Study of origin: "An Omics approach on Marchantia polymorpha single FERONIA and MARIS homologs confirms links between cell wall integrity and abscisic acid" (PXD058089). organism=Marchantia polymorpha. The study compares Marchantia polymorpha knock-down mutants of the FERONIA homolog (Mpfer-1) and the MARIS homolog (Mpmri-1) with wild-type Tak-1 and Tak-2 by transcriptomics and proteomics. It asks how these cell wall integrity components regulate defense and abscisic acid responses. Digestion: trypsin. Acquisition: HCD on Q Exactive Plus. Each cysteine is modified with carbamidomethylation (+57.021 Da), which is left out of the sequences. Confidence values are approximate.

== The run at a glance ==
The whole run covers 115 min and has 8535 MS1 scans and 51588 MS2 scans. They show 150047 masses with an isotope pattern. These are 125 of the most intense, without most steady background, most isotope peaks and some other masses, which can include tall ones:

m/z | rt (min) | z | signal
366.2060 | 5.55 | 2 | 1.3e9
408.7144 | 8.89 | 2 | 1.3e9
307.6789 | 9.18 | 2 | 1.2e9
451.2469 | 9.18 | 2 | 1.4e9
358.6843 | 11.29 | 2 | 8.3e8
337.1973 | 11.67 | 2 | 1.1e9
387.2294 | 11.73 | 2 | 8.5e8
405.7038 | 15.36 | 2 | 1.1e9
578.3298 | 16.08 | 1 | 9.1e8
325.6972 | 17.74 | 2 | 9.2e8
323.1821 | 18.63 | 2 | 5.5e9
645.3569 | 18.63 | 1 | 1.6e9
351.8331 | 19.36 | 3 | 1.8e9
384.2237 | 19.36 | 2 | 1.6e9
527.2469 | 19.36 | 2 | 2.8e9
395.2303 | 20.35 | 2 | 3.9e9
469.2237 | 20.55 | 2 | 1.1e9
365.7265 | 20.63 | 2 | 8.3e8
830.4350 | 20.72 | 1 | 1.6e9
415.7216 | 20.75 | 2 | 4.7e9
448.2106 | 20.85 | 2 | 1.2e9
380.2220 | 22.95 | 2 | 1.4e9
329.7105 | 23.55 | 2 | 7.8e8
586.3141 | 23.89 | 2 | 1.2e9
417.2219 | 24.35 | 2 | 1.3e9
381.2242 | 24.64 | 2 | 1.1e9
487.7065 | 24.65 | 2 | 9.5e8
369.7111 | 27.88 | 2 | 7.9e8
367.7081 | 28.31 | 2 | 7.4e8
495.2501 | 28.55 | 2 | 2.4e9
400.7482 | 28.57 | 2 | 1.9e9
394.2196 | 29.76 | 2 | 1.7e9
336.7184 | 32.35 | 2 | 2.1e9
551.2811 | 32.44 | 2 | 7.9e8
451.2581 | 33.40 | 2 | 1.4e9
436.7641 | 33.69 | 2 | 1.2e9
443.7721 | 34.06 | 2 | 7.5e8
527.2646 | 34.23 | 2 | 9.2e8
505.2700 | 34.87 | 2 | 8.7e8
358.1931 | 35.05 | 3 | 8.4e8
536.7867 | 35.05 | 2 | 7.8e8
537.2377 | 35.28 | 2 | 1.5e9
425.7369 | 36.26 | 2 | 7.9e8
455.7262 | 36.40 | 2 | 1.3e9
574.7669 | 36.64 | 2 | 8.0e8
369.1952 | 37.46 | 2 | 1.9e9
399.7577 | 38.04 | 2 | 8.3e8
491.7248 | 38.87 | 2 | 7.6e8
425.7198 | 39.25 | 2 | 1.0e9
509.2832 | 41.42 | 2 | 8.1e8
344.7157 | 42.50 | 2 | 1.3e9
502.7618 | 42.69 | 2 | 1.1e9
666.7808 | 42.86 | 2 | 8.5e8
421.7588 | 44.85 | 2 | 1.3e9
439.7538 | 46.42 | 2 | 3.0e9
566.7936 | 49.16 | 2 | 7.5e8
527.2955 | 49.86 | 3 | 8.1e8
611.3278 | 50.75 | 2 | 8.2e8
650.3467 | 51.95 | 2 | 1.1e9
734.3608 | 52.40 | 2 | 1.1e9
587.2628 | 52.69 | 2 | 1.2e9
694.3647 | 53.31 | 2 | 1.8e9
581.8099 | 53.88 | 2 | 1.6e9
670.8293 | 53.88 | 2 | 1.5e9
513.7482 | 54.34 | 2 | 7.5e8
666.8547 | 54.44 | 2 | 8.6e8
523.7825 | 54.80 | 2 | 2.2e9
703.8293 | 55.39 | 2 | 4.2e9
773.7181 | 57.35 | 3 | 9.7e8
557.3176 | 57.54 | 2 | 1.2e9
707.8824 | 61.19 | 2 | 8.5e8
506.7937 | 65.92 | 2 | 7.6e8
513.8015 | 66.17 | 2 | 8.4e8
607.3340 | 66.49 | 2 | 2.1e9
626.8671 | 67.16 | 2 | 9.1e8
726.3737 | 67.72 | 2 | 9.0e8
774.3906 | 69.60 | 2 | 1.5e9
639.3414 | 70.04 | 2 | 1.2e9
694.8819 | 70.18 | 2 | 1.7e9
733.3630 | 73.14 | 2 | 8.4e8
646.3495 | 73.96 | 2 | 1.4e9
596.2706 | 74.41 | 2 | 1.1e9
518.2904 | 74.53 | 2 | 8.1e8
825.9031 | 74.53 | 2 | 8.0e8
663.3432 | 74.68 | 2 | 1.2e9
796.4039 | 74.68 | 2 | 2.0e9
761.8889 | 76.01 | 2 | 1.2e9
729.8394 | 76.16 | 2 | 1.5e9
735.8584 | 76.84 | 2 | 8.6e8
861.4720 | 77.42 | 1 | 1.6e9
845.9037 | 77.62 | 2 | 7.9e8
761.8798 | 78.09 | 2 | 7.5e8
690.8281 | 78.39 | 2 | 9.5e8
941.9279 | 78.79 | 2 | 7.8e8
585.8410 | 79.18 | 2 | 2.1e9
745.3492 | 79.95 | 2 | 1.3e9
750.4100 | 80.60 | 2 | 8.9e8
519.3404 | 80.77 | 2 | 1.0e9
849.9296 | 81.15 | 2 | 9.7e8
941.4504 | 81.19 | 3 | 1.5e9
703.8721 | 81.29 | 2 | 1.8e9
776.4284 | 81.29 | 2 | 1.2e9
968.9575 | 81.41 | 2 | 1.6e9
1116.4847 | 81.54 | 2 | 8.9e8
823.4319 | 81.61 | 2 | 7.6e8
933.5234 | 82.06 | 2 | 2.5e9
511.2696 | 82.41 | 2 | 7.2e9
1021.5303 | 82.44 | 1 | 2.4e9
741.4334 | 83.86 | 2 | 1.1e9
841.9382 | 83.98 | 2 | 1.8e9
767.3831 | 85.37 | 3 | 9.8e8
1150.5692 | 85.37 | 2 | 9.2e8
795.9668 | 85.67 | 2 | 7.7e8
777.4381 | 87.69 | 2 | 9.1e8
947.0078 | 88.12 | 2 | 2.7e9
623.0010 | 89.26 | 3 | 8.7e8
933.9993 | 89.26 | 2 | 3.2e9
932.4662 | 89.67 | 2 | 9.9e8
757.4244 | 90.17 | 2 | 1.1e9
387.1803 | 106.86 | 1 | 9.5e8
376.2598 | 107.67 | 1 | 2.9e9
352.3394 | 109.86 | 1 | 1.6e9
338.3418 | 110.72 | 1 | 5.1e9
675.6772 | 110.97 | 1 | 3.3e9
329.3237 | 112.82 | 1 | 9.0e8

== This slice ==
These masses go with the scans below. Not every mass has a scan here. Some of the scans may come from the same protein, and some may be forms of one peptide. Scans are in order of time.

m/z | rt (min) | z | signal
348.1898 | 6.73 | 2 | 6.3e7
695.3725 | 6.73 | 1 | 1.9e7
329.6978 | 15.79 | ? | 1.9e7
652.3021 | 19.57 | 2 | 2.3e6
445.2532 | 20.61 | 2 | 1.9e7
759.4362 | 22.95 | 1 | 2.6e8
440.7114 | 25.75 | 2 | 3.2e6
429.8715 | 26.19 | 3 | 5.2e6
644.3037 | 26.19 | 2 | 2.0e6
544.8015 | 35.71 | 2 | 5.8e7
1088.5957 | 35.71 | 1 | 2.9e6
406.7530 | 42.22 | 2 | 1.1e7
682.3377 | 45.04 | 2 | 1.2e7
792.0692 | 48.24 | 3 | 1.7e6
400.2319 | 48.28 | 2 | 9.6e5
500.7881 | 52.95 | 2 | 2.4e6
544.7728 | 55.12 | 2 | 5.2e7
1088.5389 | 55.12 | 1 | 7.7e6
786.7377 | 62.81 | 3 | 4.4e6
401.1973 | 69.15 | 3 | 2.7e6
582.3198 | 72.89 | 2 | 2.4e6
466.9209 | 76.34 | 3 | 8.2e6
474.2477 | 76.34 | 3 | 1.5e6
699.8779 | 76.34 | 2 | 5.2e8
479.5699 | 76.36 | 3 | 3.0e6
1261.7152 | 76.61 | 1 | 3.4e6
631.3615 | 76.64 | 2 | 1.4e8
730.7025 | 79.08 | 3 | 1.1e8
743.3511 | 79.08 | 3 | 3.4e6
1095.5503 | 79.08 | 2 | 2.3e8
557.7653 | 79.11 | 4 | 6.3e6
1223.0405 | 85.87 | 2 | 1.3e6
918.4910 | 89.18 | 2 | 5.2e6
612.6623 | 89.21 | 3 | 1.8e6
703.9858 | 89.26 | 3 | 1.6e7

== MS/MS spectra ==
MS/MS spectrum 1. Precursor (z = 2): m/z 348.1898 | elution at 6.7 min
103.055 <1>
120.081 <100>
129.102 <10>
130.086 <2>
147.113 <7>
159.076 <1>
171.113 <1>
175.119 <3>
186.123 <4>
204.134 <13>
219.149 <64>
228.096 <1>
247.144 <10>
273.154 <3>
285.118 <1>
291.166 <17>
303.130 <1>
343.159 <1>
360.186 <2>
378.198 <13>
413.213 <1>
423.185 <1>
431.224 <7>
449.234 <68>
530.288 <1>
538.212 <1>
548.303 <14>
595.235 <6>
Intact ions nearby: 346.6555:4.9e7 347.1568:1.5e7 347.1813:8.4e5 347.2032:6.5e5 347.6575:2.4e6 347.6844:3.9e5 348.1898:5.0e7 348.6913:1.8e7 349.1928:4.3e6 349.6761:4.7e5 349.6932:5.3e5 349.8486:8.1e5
Assignment: FVASSGK
Estimated confidence: confident, 99%
Identified fragments: 120.081 -> imm(F); 129.102 -> y(1)-H2O; 130.086 -> y(1)-NH3; 147.113 -> y(1); 159.076 -> internal AS; 171.113 -> internal VA; 186.123 -> y(2)-H2O; 204.134 -> y(2); 219.149 -> a(2); 247.144 -> b(2); 273.154 -> y(3)-H2O; 291.166 -> y(3); 303.130 -> internal ASSG; 360.186 -> y(4)-H2O; 378.198 -> y(4); 431.224 -> y(5)-H2O; 449.234 -> y(5); 530.288 -> y(6)-H2O; 548.303 -> y(6)

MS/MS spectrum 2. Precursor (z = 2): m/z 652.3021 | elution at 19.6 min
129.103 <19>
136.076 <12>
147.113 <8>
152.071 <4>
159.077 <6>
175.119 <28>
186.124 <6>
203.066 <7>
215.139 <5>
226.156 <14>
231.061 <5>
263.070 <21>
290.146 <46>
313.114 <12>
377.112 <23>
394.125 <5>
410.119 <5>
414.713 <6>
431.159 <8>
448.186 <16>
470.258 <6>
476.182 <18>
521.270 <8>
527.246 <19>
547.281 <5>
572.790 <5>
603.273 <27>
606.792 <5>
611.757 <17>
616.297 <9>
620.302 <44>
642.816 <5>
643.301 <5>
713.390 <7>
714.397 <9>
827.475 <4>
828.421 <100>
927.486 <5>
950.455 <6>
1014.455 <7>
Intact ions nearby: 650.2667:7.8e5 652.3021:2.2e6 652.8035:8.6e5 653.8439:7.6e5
Assignment: M[+15.9949]DNVPKPTDDR
Estimated confidence: confident, 99%
Identified fragments: 175.119 -> y(1); 203.066 -> internal DD-CO; 226.156 -> internal PK; 231.061 -> internal DD; 263.070 -> b(2); 290.146 -> y(2); 313.114 -> b(3)-CH4SO; 377.112 -> b(3); 414.713 -> y(7)++; 448.186 -> a(4); 476.182 -> b(4); 521.270 -> y(9)++; 603.273 -> y(5); 620.302 -> precursor-CH4SO++; 643.301 -> precursor-H2O++; 828.421 -> y(7); 927.486 -> y(8); 950.455 -> b(9)-CH4SO; 1014.455 -> b(9)

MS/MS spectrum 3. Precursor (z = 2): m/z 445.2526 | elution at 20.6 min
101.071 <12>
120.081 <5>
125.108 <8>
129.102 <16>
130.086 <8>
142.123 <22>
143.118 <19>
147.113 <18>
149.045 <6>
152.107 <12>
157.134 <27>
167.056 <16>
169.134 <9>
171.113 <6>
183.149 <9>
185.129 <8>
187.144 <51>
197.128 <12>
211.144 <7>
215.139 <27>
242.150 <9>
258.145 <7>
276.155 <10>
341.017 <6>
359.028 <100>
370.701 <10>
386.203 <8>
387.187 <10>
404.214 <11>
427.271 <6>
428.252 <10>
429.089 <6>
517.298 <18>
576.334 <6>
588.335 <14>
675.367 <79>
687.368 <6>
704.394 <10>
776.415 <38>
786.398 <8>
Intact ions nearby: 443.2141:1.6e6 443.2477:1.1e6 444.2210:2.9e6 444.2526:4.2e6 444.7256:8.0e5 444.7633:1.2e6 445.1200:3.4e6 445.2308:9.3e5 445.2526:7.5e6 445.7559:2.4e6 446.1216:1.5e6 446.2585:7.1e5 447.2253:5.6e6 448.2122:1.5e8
Assignment: LTSALQEK
Estimated confidence: confident, 99%
Identified fragments: 101.071 -> imm(Q); 129.102 -> y(1)-H2O; 130.086 -> y(1)-NH3; 147.113 -> y(1); 157.134 -> internal AL-CO; 185.129 -> internal AL; 187.144 -> a(2); 197.128 -> b(2)-H2O; 215.139 -> b(2); 242.150 -> internal LQ; 258.145 -> y(2)-H2O; 276.155 -> y(2); 386.203 -> y(3)-H2O; 387.187 -> y(3)-NH3; 404.214 -> y(3); 517.298 -> y(4); 588.335 -> y(5); 675.367 -> y(6); 776.415 -> y(7)

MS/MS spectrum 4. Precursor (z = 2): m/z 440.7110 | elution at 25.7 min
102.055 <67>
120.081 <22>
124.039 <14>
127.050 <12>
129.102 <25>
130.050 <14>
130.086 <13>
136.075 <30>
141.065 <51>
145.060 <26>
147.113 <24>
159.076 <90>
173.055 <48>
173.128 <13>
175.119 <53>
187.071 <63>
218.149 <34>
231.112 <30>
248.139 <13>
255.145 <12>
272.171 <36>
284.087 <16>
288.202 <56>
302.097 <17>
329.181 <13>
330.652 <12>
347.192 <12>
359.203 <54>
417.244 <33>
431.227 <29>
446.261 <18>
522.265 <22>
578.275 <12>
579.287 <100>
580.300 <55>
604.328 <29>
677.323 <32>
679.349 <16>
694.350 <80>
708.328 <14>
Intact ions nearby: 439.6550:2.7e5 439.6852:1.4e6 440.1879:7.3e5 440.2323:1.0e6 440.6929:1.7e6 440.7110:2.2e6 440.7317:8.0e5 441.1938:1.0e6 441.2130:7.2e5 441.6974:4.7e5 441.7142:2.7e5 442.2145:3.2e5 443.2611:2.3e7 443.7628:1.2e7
Assignment: GENYEIR
Estimated confidence: confident, 99%
Identified fragments: 102.055 -> imm(E); 136.075 -> imm(Y); 159.076 -> a(2); 175.119 -> y(1); 187.071 -> b(2); 284.087 -> b(3)-NH3; 288.202 -> y(2); 417.244 -> y(3); 677.323 -> y(5)-NH3; 694.350 -> y(5)

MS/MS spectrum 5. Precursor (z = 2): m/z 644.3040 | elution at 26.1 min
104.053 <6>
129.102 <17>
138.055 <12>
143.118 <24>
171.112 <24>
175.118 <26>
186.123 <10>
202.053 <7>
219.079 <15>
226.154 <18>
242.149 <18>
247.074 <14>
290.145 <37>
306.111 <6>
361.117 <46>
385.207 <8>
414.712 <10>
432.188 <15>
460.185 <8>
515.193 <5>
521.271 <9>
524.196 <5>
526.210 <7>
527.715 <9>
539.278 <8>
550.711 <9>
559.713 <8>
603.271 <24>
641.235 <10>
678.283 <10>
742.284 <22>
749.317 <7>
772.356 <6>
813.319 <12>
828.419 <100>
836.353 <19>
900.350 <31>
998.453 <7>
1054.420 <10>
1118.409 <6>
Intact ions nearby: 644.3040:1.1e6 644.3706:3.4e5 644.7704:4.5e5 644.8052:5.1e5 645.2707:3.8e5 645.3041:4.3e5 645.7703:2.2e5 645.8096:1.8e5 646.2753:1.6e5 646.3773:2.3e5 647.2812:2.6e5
Against scan 2, this peptide measures about 16.00 Da lighter. Shared peaks include scan 2's y(1), y(2), y(5), y(7), y(7)++ and y(9)++. Moved by the same mass: scan 2's b(2) to 247.074, b(3) to 361.117, b(4) to 460.185, b(9) to 998.453.
Assignment: MDNVPKPTDDR
Estimated confidence: confident, 99%
Identified fragments: 104.053 -> imm(M); 175.118 -> y(1); 219.079 -> a(2); 226.154 -> internal PK; 247.074 -> b(2); 290.145 -> y(2); 361.117 -> b(3); 414.712 -> y(7)++; 432.188 -> a(4); 460.185 -> b(4); 521.271 -> y(9)++; 539.278 -> internal PKPTD; 603.271 -> y(5); 828.419 -> y(7); 998.453 -> b(9)

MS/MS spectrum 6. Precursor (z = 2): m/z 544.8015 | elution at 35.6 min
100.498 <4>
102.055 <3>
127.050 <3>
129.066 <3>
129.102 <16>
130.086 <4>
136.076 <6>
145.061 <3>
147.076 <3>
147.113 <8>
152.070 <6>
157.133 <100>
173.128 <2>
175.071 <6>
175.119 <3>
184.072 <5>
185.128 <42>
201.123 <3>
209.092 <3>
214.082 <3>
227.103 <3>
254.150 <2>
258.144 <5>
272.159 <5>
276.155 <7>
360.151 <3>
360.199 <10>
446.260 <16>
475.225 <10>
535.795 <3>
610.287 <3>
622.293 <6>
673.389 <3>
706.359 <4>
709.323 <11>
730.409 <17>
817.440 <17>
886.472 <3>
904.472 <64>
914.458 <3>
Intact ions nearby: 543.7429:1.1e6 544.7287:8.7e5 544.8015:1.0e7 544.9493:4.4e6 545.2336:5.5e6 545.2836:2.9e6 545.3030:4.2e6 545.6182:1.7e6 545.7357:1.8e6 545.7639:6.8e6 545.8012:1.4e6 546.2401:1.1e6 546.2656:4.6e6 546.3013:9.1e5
Assignment: ALSSGQVGIEK
Estimated confidence: confident, 99%
Identified fragments: 102.055 -> imm(E); 127.050 -> internal SG-H2O; 129.102 -> y(1)-H2O; 130.086 -> y(1)-NH3; 145.061 -> internal SG; 147.076 -> internal SS-CO; 147.113 -> y(1); 157.133 -> a(2); 173.128 -> internal LS-CO; 175.071 -> internal SS; 185.128 -> b(2); 201.123 -> internal LS; 254.150 -> b(3)-H2O; 258.144 -> y(2)-H2O; 272.159 -> b(3); 276.155 -> y(2); 360.151 -> internal SSGQ; 446.260 -> y(4); 535.795 -> precursor-H2O++; 673.389 -> y(6); 730.409 -> y(7); 817.440 -> y(8); 904.472 -> y(9)

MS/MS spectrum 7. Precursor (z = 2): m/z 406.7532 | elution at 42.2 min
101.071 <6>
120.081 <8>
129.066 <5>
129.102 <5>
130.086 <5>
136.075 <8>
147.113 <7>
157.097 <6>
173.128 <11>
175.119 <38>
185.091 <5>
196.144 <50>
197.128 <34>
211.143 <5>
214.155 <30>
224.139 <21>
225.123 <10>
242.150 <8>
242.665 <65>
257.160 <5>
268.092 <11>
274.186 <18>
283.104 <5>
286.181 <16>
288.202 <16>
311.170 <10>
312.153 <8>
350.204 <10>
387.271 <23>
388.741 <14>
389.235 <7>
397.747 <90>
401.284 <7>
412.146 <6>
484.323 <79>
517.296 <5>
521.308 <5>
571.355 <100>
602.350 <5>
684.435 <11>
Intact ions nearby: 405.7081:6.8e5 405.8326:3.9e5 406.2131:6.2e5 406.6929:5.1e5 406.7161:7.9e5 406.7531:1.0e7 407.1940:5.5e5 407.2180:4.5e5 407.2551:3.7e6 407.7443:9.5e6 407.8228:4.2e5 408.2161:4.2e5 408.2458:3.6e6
Assignment: QLSPLVR
Estimated confidence: confident, 99%
Identified fragments: 101.071 -> a(1); 157.097 -> internal SP-CO; 175.119 -> y(1); 185.091 -> internal SP; 211.143 -> internal PL; 214.155 -> a(2); 224.139 -> b(2)-H2O; 225.123 -> b(2)-NH3; 242.150 -> b(2); 242.665 -> y(4)++; 257.160 -> y(2)-NH3; 274.186 -> y(2); 286.181 -> y(5)++; 311.170 -> b(3)-H2O; 312.153 -> b(3)-NH3; 387.271 -> y(3); 397.747 -> precursor-H2O++; 484.323 -> y(4); 521.308 -> b(5)-H2O; 571.355 -> y(5); 684.435 -> y(6)

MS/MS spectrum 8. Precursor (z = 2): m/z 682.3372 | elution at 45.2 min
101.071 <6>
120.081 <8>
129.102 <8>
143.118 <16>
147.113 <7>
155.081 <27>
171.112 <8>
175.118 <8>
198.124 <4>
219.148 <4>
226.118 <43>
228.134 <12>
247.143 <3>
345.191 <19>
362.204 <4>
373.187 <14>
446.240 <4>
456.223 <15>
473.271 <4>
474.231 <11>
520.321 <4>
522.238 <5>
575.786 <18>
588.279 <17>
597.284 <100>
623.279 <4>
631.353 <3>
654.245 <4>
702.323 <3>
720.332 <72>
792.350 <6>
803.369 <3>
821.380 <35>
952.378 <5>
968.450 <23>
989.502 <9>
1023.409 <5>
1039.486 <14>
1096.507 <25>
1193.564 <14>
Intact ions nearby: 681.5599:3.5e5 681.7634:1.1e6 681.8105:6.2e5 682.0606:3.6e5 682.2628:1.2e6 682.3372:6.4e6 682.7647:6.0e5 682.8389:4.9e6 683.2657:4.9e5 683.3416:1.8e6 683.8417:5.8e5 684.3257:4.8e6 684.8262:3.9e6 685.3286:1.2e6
Assignment: AVPGAFTPTCSQK
Estimated confidence: confident, 99%
Identified fragments: 101.071 -> imm(Q); 120.081 -> imm(F); 129.102 -> y(1)-H2O; 143.118 -> a(2); 147.113 -> y(1); 155.081 -> internal PG; 171.112 -> b(2); 226.118 -> internal PGA; 362.204 -> y(3); 373.187 -> internal PGAF; 474.231 -> internal PGAFT; 522.238 -> y(4); 588.279 -> y(11)-H2O++; 597.284 -> y(11)++; 623.279 -> y(5); 702.323 -> y(6)-H2O; 720.332 -> y(6); 803.369 -> y(7)-H2O; 821.380 -> y(7); 968.450 -> y(8); 1039.486 -> y(9); 1096.507 -> y(10); 1193.564 -> y(11)

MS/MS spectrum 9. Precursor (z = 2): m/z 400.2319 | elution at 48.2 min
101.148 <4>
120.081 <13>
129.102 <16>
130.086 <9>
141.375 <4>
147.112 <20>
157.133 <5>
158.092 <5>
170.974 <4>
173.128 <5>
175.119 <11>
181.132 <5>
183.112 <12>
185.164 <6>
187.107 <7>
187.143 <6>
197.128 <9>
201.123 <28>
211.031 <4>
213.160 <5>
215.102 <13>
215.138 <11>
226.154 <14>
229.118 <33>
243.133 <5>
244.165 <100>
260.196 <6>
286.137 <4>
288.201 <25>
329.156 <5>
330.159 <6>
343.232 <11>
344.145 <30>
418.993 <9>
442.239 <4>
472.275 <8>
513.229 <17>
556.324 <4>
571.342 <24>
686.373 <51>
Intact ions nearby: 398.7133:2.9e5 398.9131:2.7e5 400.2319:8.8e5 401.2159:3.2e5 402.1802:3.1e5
Assignment: IDVEVPK
Estimated confidence: confident, 99%
Identified fragments: 129.102 -> y(1)-H2O; 130.086 -> y(1)-NH3; 147.112 -> y(1); 187.107 -> internal DV-CO; 197.128 -> internal VP; 201.123 -> a(2); 215.102 -> internal DV; 226.154 -> y(2)-H2O; 229.118 -> b(2); 244.165 -> y(2); 343.232 -> y(3); 344.145 -> internal DVE; 472.275 -> y(4); 571.342 -> y(5); 686.373 -> y(6)

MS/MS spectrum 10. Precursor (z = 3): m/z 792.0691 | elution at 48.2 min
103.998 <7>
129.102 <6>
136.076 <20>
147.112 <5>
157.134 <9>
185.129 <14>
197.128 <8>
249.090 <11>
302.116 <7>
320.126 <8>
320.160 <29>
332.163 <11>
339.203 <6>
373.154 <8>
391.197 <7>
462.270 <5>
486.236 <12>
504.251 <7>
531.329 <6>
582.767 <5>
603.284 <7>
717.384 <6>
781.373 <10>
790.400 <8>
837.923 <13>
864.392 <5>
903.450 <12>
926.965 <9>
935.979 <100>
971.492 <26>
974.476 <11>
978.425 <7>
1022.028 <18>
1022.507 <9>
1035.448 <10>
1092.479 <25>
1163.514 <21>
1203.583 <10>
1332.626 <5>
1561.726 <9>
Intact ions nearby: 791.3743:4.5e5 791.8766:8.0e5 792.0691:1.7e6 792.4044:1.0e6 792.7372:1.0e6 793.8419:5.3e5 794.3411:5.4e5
Assignment: IAM[+15.9949]TAPVITQETQAGEADQQKK
Estimated confidence: confident, 99%
Identified fragments: 129.102 -> y(1)-H2O; 147.112 -> y(1); 157.134 -> a(2); 185.129 -> b(2); 197.128 -> internal PV; 249.090 -> internal M[+15.9949]T; 302.116 -> internal AM[+15.9949]T-H2O; 320.126 -> internal AM[+15.9949]T; 332.163 -> b(3); 486.236 -> b(5)-H2O; 504.251 -> b(5); 531.329 -> y(4); 717.384 -> y(6); 781.373 -> y(14)++; 837.923 -> y(15)++; 903.450 -> y(8); 926.965 -> y(17)-H2O++; 935.979 -> y(17)++; 971.492 -> y(18)++; 974.476 -> y(9); 1022.028 -> y(19)++; 1203.583 -> y(11); 1332.626 -> y(12); 1561.726 -> y(14)
Probably co-isolated: VGYVAGGGGGGFGGANER (2+), giving 320.160 -> b(3); 603.284 -> y(6); 864.392 -> y(9); 1092.479 -> y(13); 1163.514 -> y(14)

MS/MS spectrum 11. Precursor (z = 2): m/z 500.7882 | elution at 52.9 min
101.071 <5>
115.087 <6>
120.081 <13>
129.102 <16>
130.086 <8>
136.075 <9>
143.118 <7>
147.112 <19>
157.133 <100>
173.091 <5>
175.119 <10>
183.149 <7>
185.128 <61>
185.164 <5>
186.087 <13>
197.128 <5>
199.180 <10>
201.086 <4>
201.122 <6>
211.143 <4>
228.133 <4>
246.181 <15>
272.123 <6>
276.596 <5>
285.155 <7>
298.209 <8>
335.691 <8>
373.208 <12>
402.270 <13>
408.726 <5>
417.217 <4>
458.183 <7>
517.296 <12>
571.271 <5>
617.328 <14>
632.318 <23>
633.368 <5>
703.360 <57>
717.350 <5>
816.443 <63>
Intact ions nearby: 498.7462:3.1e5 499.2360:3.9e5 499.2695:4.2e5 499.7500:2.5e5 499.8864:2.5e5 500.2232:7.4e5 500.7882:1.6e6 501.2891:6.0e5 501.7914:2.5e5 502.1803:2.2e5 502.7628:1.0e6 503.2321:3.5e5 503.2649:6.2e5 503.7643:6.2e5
Assignment: ALLADDGVVK
Estimated confidence: confident, 99%
Identified fragments: 129.102 -> y(1)-H2O; 130.086 -> y(1)-NH3; 147.112 -> y(1); 157.133 -> a(2); 185.128 -> b(2); 246.181 -> y(2); 272.123 -> internal DGV; 298.209 -> b(3); 402.270 -> y(4); 408.726 -> y(8)++; 517.296 -> y(5); 632.318 -> y(6); 703.360 -> y(7); 816.443 -> y(8)

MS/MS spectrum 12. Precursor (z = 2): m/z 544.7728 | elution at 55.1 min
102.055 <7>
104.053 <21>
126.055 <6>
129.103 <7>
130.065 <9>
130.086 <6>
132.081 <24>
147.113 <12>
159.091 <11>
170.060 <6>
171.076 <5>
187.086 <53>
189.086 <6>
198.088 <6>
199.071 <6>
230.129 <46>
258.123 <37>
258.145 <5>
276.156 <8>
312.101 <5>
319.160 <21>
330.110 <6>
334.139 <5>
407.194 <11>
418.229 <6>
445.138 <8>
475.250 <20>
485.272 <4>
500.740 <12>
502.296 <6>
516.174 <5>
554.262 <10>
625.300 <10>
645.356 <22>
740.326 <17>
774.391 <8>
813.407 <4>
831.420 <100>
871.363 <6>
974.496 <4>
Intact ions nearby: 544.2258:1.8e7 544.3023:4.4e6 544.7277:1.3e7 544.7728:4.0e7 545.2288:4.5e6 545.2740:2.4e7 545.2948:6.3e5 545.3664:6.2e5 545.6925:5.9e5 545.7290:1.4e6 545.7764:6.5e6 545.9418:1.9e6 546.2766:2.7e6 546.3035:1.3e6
Assignment: AWGEGLGVGDK
Estimated confidence: confident, 99%
Identified fragments: 102.055 -> imm(E); 129.103 -> y(1)-H2O; 130.086 -> y(1)-NH3; 147.113 -> y(1); 159.091 -> imm(W); 230.129 -> a(2); 258.123 -> b(2); 319.160 -> y(3); 418.229 -> y(4); 475.250 -> y(5); 500.740 -> y(10)-NH3++; 645.356 -> y(7); 774.391 -> y(8); 813.407 -> y(9)-H2O; 831.420 -> y(9)
Probably co-isolated: ESMDAFMEK (2+), giving 276.156 -> y(2); 407.194 -> y(3); 554.262 -> y(4); 625.300 -> y(5); 740.326 -> y(6); 871.363 -> y(7)

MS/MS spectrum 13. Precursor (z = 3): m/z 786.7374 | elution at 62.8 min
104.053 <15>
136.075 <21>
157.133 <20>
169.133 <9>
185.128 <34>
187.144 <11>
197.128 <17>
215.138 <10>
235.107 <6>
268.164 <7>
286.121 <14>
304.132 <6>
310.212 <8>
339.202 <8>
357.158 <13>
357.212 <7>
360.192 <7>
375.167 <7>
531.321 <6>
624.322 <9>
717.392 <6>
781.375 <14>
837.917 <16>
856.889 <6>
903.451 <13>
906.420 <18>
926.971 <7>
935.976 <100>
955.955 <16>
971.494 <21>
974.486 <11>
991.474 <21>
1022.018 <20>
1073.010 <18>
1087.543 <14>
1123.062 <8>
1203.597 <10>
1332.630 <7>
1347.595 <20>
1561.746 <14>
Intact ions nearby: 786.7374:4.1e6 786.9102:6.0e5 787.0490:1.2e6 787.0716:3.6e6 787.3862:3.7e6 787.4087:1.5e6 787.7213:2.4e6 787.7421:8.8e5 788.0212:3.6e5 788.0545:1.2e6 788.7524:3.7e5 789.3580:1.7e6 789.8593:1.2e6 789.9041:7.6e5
Compared with scan 10, the neutral mass is about 16.00 Da lighter. Shared peaks include scan 10's y(11), y(12), y(14), y(14)++, y(15)++, y(17)++, y(18)++ and y(19)++.
Assignment: IAMTAPVITQETQAGEADQQKK
Estimated confidence: confident, 99%
Identified fragments: 104.053 -> imm(M); 157.133 -> a(2); 169.133 -> internal PV-CO; 185.128 -> b(2); 187.144 -> internal IT-CO; 197.128 -> internal PV; 215.138 -> internal IT; 268.164 -> internal APV; 286.121 -> internal AMT-H2O; 304.132 -> internal AMT; 310.212 -> internal PVI; 375.167 -> internal AMTA; 531.321 -> y(4); 717.392 -> y(6); 781.375 -> y(14)++; 837.917 -> y(15)++; 903.451 -> y(8); 926.971 -> y(17)-H2O++; 935.976 -> y(17)++; 971.494 -> y(18)++; 974.486 -> y(9); 1022.018 -> y(19)++; 1087.543 -> y(20)++; 1123.062 -> y(21)++; 1203.597 -> y(11); 1332.630 -> y(12); 1561.746 -> y(14)

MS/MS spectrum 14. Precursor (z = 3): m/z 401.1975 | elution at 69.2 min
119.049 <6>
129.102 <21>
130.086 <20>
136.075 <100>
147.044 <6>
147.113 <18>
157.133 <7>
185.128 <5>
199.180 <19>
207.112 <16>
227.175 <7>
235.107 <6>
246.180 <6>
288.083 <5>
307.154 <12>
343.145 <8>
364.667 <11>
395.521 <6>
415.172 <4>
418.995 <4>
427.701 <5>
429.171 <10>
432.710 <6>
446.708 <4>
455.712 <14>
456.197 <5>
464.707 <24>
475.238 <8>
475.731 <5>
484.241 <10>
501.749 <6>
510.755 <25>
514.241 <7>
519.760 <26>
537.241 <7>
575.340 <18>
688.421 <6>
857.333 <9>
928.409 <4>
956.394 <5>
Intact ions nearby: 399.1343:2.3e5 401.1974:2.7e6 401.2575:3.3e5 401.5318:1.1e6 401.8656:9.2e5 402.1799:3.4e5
Assignment: YALLADDGVVK plus a calcium ion in place of two protons (+37.947 Da), site not determined
Estimated confidence: probable, 90%
Identified fragments: 129.102 -> y(1)-H2O; 130.086 -> y(1)-NH3; 136.075 -> imm(Y); 147.113 -> y(1); 157.133 -> internal AL-CO; 185.128 -> internal AL; 199.180 -> internal LL-CO; 207.112 -> a(2); 227.175 -> internal LL; 235.107 -> b(2); 246.180 -> y(2); 395.521 -> precursor-NH3+++; 427.701 -> y(8)++; 475.238 -> y(9)-H2O++; 475.731 -> y(9)-NH3++; 484.241 -> y(9)++; 510.755 -> y(10)-H2O++; 519.760 -> y(10)++; 857.333 -> b(8); 928.409 -> a(9); 956.394 -> b(9)

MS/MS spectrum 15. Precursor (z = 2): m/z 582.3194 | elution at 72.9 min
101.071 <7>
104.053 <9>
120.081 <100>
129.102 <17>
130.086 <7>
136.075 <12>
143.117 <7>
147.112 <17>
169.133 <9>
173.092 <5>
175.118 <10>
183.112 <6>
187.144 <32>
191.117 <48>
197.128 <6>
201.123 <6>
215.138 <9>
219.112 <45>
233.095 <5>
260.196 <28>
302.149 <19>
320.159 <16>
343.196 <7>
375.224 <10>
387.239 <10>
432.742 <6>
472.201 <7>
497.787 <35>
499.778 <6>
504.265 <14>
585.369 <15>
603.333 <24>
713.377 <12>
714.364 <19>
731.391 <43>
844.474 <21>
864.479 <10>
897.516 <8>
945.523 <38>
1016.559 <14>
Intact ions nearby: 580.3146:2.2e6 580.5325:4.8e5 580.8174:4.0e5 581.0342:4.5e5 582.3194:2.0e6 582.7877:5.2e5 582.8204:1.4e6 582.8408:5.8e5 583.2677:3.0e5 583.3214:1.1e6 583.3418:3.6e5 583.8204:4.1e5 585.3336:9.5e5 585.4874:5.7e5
Assignment: FATIQVEDLK
Estimated confidence: confident, 99%
Identified fragments: 101.071 -> imm(Q); 120.081 -> imm(F); 129.102 -> y(1)-H2O; 130.086 -> y(1)-NH3; 147.112 -> y(1); 173.092 -> internal AT; 187.144 -> internal TI-CO; 191.117 -> a(2); 197.128 -> internal TI-H2O; 215.138 -> internal TI; 219.112 -> b(2); 260.196 -> y(2); 302.149 -> b(3)-H2O; 320.159 -> b(3); 343.196 -> internal TIQ; 375.224 -> y(3); 472.201 -> internal QVED; 499.778 -> y(9)-H2O++; 504.265 -> y(4); 603.333 -> y(5); 713.377 -> y(6)-H2O; 714.364 -> y(6)-NH3; 731.391 -> y(6); 844.474 -> y(7); 945.523 -> y(8); 1016.559 -> y(9)

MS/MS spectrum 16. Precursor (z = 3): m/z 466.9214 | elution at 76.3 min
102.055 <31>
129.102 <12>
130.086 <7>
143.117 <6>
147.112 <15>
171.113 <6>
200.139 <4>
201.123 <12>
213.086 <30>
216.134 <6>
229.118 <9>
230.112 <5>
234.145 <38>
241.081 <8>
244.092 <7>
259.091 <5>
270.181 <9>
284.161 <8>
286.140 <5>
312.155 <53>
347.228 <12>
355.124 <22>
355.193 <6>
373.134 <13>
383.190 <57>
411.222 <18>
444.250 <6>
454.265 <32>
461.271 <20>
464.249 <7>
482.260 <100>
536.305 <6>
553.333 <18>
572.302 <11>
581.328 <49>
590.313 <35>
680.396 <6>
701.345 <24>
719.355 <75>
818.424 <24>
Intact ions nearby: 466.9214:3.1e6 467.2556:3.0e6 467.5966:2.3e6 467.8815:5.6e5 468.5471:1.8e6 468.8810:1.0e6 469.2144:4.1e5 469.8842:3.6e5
Assignment: VPDVAVVEENLSK
Estimated confidence: confident, 99%
Identified fragments: 102.055 -> imm(E); 129.102 -> y(1)-H2O; 130.086 -> y(1)-NH3; 143.117 -> internal VA-CO; 147.112 -> y(1); 171.113 -> internal VA; 201.123 -> internal LS; 213.086 -> internal PD; 216.134 -> y(2)-H2O; 229.118 -> internal VE; 234.145 -> y(2); 241.081 -> internal EE-H2O; 244.092 -> internal EN; 259.091 -> internal EE; 270.181 -> internal VAV; 284.161 -> a(3); 286.140 -> internal DVA; 312.155 -> b(3); 347.228 -> y(3); 355.124 -> internal EEN-H2O; 373.134 -> internal EEN; 383.190 -> internal PDVA; 411.222 -> b(4); 454.265 -> a(5); 461.271 -> y(4); 464.249 -> b(5)-H2O; 482.260 -> b(5); 553.333 -> a(6); 572.302 -> y(5)-H2O; 581.328 -> b(6); 590.313 -> y(5); 680.396 -> b(7); 701.345 -> y(6)-H2O; 719.355 -> y(6); 818.424 -> y(7)

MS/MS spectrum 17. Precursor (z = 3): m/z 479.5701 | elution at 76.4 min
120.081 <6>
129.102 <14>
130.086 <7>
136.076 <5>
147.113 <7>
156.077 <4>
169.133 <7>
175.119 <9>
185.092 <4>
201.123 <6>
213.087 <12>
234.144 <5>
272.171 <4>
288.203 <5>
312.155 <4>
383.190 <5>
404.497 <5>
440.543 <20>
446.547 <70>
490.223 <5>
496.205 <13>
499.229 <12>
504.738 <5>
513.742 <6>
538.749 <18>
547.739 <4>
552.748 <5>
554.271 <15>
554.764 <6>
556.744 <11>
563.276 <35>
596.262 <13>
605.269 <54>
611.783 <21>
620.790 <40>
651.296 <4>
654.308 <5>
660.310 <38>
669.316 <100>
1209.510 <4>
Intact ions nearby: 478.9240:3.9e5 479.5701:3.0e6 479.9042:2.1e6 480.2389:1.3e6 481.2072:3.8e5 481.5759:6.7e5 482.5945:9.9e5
Against scan 16, this peptide measures about 37.95 Da heavier. Recurring here: scan 16's b(3), y(1) and y(2).
Assignment: VPDVAVVEENLSK with a calcium ion in place of two protons (+37.947 Da) (unlocalised)
Estimated confidence: probable, 90%
Identified fragments: 129.102 -> y(1)-H2O; 130.086 -> y(1)-NH3; 147.113 -> y(1); 169.133 -> a(2); 185.092 -> internal PD-CO; 201.123 -> internal LS; 213.087 -> internal PD; 234.144 -> y(2); 312.155 -> b(3); 383.190 -> internal PDVA; 446.547 -> y(12)+++; 504.738 -> y(9)-H2O++; 513.742 -> y(9)++; 554.271 -> y(10)-H2O++; 554.764 -> y(10)-NH3++; 563.276 -> y(10)++; 611.783 -> y(11)-H2O++; 620.790 -> y(11)++; 660.310 -> y(12)-H2O++; 669.316 -> y(12)++

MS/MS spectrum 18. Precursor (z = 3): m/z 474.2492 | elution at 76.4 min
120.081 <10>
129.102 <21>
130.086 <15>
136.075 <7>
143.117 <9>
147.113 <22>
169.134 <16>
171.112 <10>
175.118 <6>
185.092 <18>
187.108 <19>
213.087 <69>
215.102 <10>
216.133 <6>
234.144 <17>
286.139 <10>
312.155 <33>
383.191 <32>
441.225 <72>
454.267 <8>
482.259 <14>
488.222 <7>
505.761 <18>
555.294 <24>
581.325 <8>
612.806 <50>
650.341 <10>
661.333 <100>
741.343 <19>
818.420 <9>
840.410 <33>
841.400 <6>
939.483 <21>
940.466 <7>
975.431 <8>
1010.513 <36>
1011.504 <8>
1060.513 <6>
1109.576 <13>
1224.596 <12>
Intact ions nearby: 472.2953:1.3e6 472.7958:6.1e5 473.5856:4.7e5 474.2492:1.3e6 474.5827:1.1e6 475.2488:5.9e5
Relative to scan 16, this peptide measures about 21.98 Da heavier. Recurring here: scan 16's b(3), b(5), b(6), y(1) and y(2). Shifted by that mass: scan 16's y(6) to 741.343, y(7) to 840.410.
Assignment: VPDVAVVEENLSK + a sodium ion in place of a proton (+21.982 Da) (site open)
Estimated confidence: probable, 90%
Identified fragments: 129.102 -> y(1)-H2O; 130.086 -> y(1)-NH3; 143.117 -> internal VA-CO; 147.113 -> y(1); 169.134 -> a(2); 171.112 -> internal VA; 185.092 -> internal PD-CO; 187.108 -> internal DV-CO; 213.087 -> internal PD; 215.102 -> internal DV; 216.133 -> y(2)-H2O; 234.144 -> y(2); 286.139 -> internal DVA; 312.155 -> b(3); 383.191 -> internal PDVA; 441.225 -> y(12)+++; 454.267 -> a(5); 482.259 -> b(5); 505.761 -> y(9)++; 555.294 -> y(10)++; 581.325 -> b(6); 612.806 -> y(11)++; 661.333 -> y(12)++; 741.343 -> y(6); 840.410 -> y(7); 939.483 -> y(8); 1010.513 -> y(9); 1109.576 -> y(10); 1224.596 -> y(11)

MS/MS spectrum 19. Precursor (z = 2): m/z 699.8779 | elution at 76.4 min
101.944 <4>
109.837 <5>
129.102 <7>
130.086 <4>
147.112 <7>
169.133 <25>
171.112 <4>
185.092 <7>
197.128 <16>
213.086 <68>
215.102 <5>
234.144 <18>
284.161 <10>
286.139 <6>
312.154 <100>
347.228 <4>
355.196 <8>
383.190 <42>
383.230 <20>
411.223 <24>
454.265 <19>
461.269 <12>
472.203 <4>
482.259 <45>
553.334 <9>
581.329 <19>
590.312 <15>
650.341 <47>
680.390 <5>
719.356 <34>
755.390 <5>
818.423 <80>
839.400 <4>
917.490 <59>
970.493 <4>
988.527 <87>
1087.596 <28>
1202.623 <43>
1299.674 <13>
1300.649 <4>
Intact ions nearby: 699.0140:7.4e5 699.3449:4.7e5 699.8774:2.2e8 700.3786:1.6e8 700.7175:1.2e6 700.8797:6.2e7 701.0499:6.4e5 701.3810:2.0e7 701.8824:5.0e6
Same neutral mass as scan 16, at another charge and at about the same time. The peaks in common include that scan's b(7), y(1), y(2), y(3), y(4), y(5), y(6) and y(7).
Assignment: VPDVAVVEENLSK
Estimated confidence: confident, 99%
Identified fragments: 129.102 -> y(1)-H2O; 130.086 -> y(1)-NH3; 147.112 -> y(1); 169.133 -> a(2); 171.112 -> internal VA; 185.092 -> internal PD-CO; 197.128 -> b(2); 213.086 -> internal PD; 215.102 -> internal DV; 234.144 -> y(2); 284.161 -> a(3); 286.139 -> internal DVA; 312.154 -> b(3); 347.228 -> y(3); 383.190 -> internal PDVA; 383.230 -> a(4); 411.223 -> b(4); 454.265 -> a(5); 461.269 -> y(4); 472.203 -> internal VEEN; 482.259 -> b(5); 553.334 -> a(6); 581.329 -> b(6); 590.312 -> y(5); 650.341 -> y(12)++; 680.390 -> b(7); 719.356 -> y(6); 818.423 -> y(7); 917.490 -> y(8); 988.527 -> y(9); 1087.596 -> y(10); 1202.623 -> y(11); 1299.674 -> y(12)

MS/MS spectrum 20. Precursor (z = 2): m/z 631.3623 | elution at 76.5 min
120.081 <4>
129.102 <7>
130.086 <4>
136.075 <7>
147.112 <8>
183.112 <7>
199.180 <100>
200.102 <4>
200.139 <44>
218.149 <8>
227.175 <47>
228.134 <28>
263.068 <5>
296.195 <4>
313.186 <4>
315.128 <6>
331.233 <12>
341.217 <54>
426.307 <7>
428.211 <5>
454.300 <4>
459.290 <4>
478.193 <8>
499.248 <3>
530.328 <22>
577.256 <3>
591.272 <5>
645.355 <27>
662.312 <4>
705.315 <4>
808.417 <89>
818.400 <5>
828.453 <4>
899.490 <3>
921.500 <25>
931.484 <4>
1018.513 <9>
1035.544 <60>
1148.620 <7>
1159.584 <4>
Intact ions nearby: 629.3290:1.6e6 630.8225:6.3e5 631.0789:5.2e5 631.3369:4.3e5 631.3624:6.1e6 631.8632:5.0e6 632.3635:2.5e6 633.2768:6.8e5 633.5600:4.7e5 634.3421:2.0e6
Assignment: LLNIYDAQLAK
Estimated confidence: confident, 99%
Identified fragments: 129.102 -> y(1)-H2O; 130.086 -> y(1)-NH3; 136.075 -> imm(Y); 147.112 -> y(1); 199.180 -> a(2); 200.102 -> internal AQ; 200.139 -> y(2)-H2O; 218.149 -> y(2); 227.175 -> b(2); 228.134 -> internal LN; 313.186 -> internal AQL; 315.128 -> internal DAQ; 331.233 -> y(3); 341.217 -> b(3); 426.307 -> a(4); 428.211 -> internal DAQL; 454.300 -> b(4); 459.290 -> y(4); 478.193 -> internal YDAQ; 530.328 -> y(5); 645.355 -> y(6); 808.417 -> y(7); 921.500 -> y(8); 931.484 -> b(8); 1018.513 -> y(9)-NH3; 1035.544 -> y(9); 1148.620 -> y(10)

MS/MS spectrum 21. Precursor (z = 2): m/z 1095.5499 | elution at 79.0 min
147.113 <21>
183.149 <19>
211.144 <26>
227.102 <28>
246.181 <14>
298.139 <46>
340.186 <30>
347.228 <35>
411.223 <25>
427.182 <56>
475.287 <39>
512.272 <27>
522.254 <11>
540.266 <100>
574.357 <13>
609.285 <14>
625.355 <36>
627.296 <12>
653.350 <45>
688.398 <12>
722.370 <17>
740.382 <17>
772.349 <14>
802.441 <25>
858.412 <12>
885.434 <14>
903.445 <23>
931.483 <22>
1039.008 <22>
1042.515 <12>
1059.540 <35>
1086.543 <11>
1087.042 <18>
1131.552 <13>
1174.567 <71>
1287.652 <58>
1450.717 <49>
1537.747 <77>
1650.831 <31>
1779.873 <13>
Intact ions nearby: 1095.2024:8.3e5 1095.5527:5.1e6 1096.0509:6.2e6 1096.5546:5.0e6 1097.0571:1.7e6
Assignment: LPEAELSYLDQENNVQTVK
Estimated confidence: confident, 99%
Identified fragments: 147.113 -> y(1); 183.149 -> a(2); 211.144 -> b(2); 227.102 -> internal PE; 246.181 -> y(2); 298.139 -> internal PEA; 340.186 -> b(3); 347.228 -> y(3); 411.223 -> b(4); 427.182 -> internal PEAE; 475.287 -> y(4); 512.272 -> a(5); 522.254 -> b(5)-H2O; 540.266 -> b(5); 574.357 -> y(5); 625.355 -> a(6); 627.296 -> internal PEAELS; 653.350 -> b(6); 688.398 -> y(6); 722.370 -> b(7)-H2O; 740.382 -> b(7); 802.441 -> y(7); 885.434 -> b(8)-H2O; 903.445 -> b(8); 931.483 -> y(8); 1039.008 -> y(18)++; 1042.515 -> y(9)-NH3; 1059.540 -> y(9); 1086.543 -> precursor-H2O++; 1087.042 -> precursor-NH3++; 1131.552 -> b(10); 1174.567 -> y(10); 1287.652 -> y(11); 1450.717 -> y(12); 1537.747 -> y(13); 1650.831 -> y(14); 1779.873 -> y(15)

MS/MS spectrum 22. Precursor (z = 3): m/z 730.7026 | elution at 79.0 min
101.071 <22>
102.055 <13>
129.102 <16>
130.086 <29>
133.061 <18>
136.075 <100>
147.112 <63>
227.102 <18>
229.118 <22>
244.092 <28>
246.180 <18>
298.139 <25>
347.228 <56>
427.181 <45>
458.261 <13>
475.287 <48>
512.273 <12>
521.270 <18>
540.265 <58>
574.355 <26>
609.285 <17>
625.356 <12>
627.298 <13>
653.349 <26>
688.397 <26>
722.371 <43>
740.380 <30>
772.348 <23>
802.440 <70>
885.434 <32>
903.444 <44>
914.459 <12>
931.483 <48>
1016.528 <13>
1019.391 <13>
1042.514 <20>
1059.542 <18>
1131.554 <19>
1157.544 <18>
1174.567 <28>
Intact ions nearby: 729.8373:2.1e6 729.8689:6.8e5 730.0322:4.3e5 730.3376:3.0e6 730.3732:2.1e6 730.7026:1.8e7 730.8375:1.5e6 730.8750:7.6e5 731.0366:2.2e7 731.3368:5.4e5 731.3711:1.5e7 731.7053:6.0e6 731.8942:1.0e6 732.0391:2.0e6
The same neutral mass as scan 21, at another charge and at about the same time. Shared peaks include that scan's y(3), y(4), y(5), y(6), y(7), y(8), y(9) and y(10).
Assignment: LPEAELSYLDQENNVQTVK
Estimated confidence: confident, 98%
Identified fragments: 101.071 -> imm(Q); 102.055 -> imm(E); 129.102 -> y(1)-H2O; 130.086 -> y(1)-NH3; 136.075 -> imm(Y); 147.112 -> y(1); 227.102 -> internal PE; 229.118 -> internal LD; 244.092 -> internal DQ; 246.180 -> y(2); 298.139 -> internal PEA; 347.228 -> y(3); 427.181 -> internal PEAE; 458.261 -> y(4)-NH3; 475.287 -> y(4); 512.273 -> a(5); 521.270 -> y(9)-H2O++; 540.265 -> b(5); 574.355 -> y(5); 625.356 -> a(6); 627.298 -> internal PEAELS; 653.349 -> b(6); 688.397 -> y(6); 722.371 -> b(7)-H2O; 740.380 -> b(7); 802.440 -> y(7); 885.434 -> b(8)-H2O; 903.444 -> b(8); 914.459 -> y(8)-NH3; 931.483 -> y(8); 1016.528 -> b(9); 1042.514 -> y(9)-NH3; 1059.542 -> y(9); 1131.554 -> b(10); 1157.544 -> y(10)-NH3; 1174.567 -> y(10)

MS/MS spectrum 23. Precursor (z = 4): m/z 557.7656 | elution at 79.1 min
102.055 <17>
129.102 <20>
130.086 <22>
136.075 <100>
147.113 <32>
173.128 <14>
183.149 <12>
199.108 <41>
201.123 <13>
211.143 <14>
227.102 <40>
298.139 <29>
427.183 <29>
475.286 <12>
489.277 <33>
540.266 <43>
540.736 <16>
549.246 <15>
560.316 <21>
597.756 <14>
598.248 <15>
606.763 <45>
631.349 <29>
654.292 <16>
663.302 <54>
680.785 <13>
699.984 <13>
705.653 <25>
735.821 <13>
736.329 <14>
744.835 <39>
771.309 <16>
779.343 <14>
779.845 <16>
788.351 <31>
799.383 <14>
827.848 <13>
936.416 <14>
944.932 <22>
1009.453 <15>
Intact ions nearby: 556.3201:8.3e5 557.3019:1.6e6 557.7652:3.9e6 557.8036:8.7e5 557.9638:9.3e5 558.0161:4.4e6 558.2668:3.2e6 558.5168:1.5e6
Compared with scan 22, this peptide measures about 37.95 Da heavier. Shared peaks include scan 22's b(5), y(1) and y(4).
Assignment: LPEAELSYLDQENNVQTVK and a calcium ion in place of two protons (+37.947 Da), position not fixed by the fragments
Estimated confidence: probable, 90%
Identified fragments: 102.055 -> imm(E); 129.102 -> y(1)-H2O; 130.086 -> y(1)-NH3; 136.075 -> imm(Y); 147.113 -> y(1); 173.128 -> internal LS-CO; 183.149 -> a(2); 199.108 -> internal PE-CO; 201.123 -> internal LS; 211.143 -> b(2); 227.102 -> internal PE; 298.139 -> internal PEA; 427.183 -> internal PEAE; 475.286 -> y(4); 540.266 -> b(5); 540.736 -> y(9)-NH3++; 549.246 -> y(9)++; 597.756 -> y(10)-H2O++; 598.248 -> y(10)-NH3++; 606.763 -> y(10)++; 654.292 -> y(11)-H2O++; 663.302 -> y(11)++; 744.835 -> y(12)++; 779.343 -> y(13)-H2O++; 779.845 -> y(13)-H2O++ isotope; 788.351 -> y(13)++; 936.416 -> y(16)-NH3++; 944.932 -> y(16)++; 1009.453 -> y(17)++

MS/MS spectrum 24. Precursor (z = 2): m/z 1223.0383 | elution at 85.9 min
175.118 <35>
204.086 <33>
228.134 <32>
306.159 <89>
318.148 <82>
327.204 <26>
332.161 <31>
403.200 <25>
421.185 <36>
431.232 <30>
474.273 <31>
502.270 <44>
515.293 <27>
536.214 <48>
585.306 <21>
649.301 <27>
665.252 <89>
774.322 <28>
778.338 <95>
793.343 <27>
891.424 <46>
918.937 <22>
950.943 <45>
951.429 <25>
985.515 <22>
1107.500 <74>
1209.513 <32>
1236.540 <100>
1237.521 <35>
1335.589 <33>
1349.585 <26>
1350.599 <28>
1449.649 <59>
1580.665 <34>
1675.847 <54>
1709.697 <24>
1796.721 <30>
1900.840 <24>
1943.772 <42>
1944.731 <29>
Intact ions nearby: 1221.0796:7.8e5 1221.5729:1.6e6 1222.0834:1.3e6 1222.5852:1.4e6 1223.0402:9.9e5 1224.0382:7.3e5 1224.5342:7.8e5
Assignment: VAM[+15.9949]LAM[+15.9949]SEMNVESEIIEDDMR
Estimated confidence: probable, 90%
Alternative assignments: VAM[+15.9949]LAMSEM[+15.9949]NVESEIIEDDMR [unlikely, 10%]
The fragments leave the site open.
Identified fragments under the best match: 175.118 -> y(1); 306.159 -> y(2); 318.148 -> b(3); 332.161 -> internal AM[+15.9949]L; 403.200 -> internal AM[+15.9949]LA; 421.185 -> y(3); 431.232 -> b(4); 474.273 -> a(5); 502.270 -> b(5); 536.214 -> y(4); 585.306 -> b(6)-CH4SO; 649.301 -> b(6); 665.252 -> y(5); 778.338 -> y(6); 891.424 -> y(7); 1107.500 -> y(9); 1209.513 -> b(11); 1236.540 -> y(10); 1335.589 -> y(11); 1449.649 -> y(12); 1580.665 -> y(13); 1943.772 -> y(16)

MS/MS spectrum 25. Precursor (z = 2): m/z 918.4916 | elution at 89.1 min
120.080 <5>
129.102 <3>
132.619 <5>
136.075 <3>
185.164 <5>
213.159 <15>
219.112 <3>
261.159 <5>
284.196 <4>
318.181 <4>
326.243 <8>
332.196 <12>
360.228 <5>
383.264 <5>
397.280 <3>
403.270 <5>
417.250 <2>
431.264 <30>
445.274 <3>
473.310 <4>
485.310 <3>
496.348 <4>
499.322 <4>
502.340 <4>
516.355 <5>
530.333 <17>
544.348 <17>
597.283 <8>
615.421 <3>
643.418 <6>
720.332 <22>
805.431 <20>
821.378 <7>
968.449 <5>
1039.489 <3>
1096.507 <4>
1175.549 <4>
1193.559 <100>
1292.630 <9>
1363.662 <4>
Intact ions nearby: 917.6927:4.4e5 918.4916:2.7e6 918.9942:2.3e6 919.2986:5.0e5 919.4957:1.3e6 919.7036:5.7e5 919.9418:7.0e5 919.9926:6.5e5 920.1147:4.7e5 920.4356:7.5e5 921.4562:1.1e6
Relative to scan 8, this peptide measures about 472.31 Da heavier. Recurring here: that scan's y(6), y(7), y(8), y(9), y(10), y(11) and y(11)++. Moved by the same mass: scan 8's b(2) to 643.418 (b(6) here).
Assignment: IVLFAVPGAFTPTCSQK
Estimated confidence: confident, 99%
Identified fragments: 120.080 -> imm(F); 129.102 -> y(1)-H2O; 185.164 -> a(2); 213.159 -> b(2); 219.112 -> internal FA; 261.159 -> internal LF; 318.181 -> internal FAV; 326.243 -> b(3); 332.196 -> internal LFA; 360.228 -> internal VLF; 431.264 -> internal VLFA; 473.310 -> b(4); 516.355 -> a(5); 544.348 -> b(5); 597.283 -> y(11)++; 615.421 -> a(6); 643.418 -> b(6); 720.332 -> y(6); 821.378 -> y(7); 968.449 -> y(8); 1039.489 -> y(9); 1096.507 -> y(10); 1175.549 -> y(11)-H2O; 1193.559 -> y(11); 1292.630 -> y(12); 1363.662 -> y(13)

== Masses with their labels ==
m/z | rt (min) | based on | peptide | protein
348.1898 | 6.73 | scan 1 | FVASSGK | a variant or close relative of glutathione transferase (A0A176W4T0)
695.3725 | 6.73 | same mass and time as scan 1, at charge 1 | FVASSGK | a variant or close relative of glutathione transferase (A0A176W4T0)
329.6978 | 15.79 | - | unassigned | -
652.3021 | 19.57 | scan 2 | M[+15.9949]DNVPKPTDDR | SOUL heme-binding protein (A0AAF6BSD3)
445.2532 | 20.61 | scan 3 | LTSALQEK | SOUL heme-binding protein (A0AAF6BSD3)
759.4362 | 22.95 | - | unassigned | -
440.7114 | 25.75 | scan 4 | GENYEIR | SOUL heme-binding protein (A0AAF6BSD3)
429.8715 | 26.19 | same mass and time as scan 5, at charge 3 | MDNVPKPTDDR | SOUL heme-binding protein (A0AAF6BSD3)
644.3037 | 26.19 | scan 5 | MDNVPKPTDDR | SOUL heme-binding protein (A0AAF6BSD3)
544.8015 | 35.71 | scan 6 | ALSSGQVGIEK | peptidylprolyl isomerase (A0A176W0D8)
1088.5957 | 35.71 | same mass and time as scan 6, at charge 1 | ALSSGQVGIEK | peptidylprolyl isomerase (A0A176W0D8)
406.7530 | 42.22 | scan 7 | QLSPLVR | glutathione transferase (A0A176W4T0)
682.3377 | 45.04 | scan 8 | AVPGAFTPTCSQK | peptidylprolyl isomerase (A0A176W0D8)
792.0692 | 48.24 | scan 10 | IAM[+15.9949]TAPVITQETQAGEADQQKK | SOUL heme-binding protein (A0AAF6BSD3)
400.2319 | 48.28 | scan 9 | IDVEVPK | SOUL heme-binding protein (A0AAF6BSD3)
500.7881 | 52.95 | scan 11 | ALLADDGVVK | peptidylprolyl isomerase (A0A176W0D8)
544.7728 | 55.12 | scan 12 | AWGEGLGVGDK | peptidylprolyl isomerase (A0A176W0D8)
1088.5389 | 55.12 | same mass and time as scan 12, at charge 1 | AWGEGLGVGDK | peptidylprolyl isomerase (A0A176W0D8)
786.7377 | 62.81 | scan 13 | IAMTAPVITQETQAGEADQQKK | SOUL heme-binding protein (A0AAF6BSD3)
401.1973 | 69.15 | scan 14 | YALLADDGVVK and a calcium ion in place of two protons (+37.947 Da), position not fixed by the fragments | peptidylprolyl isomerase (A0A176W0D8)
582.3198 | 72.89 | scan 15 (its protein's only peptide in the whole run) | FATIQVEDLK | Uncharacterized protein (A0A176W7N3) (rests on one peptide)
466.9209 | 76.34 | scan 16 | VPDVAVVEENLSK | glutathione transferase (A0A176W4T0)
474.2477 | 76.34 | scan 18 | VPDVAVVEENLSK with a sodium ion in place of a proton (+21.982 Da); the site is not settled | glutathione transferase (A0A176W4T0)
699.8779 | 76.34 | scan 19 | VPDVAVVEENLSK | glutathione transferase (A0A176W4T0)
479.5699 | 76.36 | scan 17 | VPDVAVVEENLSK and a calcium ion in place of two protons (+37.947 Da), position not fixed by the fragments | glutathione transferase (A0A176W4T0)
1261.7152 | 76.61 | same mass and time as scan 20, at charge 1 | LLNIYDAQLAK | glutathione transferase (A0A176W4T0)
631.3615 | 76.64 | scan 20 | LLNIYDAQLAK | glutathione transferase (A0A176W4T0)
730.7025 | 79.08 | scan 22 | LPEAELSYLDQENNVQTVK | peptidylprolyl isomerase (A0A176W0D8)
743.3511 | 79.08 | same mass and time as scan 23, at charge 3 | LPEAELSYLDQENNVQTVK + a calcium ion in place of two protons (+37.947 Da) (site open) | peptidylprolyl isomerase (A0A176W0D8)
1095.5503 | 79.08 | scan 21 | LPEAELSYLDQENNVQTVK | peptidylprolyl isomerase (A0A176W0D8)
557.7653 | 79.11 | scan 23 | LPEAELSYLDQENNVQTVK with a calcium ion in place of two protons (+37.947 Da); the site is not settled | peptidylprolyl isomerase (A0A176W0D8)
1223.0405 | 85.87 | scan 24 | VAM[+15.9949]LAM[+15.9949]SEMNVESEIIEDDMR (site uncertain) | glutathione transferase (A0A176W4T0)
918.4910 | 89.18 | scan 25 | IVLFAVPGAFTPTCSQK | peptidylprolyl isomerase (A0A176W0D8)
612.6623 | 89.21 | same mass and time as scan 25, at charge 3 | IVLFAVPGAFTPTCSQK | peptidylprolyl isomerase (A0A176W0D8)
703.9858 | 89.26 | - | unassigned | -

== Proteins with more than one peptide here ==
- Scans 1, 7, 16, 17, 18, 19, 20 and 24: 5 peptides of glutathione transferase (AXG93_2646s1110, A0A176W4T0) or of its close relatives.
- Scans 2, 3, 4, 5, 9, 10 and 13: 5 peptides of SOUL heme-binding protein (Mp_6g15510, A0AAF6BSD3). These scans cover residues 8-14, 21-27, 99-120, 134-144 and 176-183 of its 215 residues.
- Scans 6, 8, 11, 12, 14, 21, 22, 23 and 25: 7 peptides of peptidylprolyl isomerase (AXG93_1406s1220, A0A176W0D8). These scans cover residues 157-175, 185-201, 234-244, 279-289 and 310-320 of its 427 residues.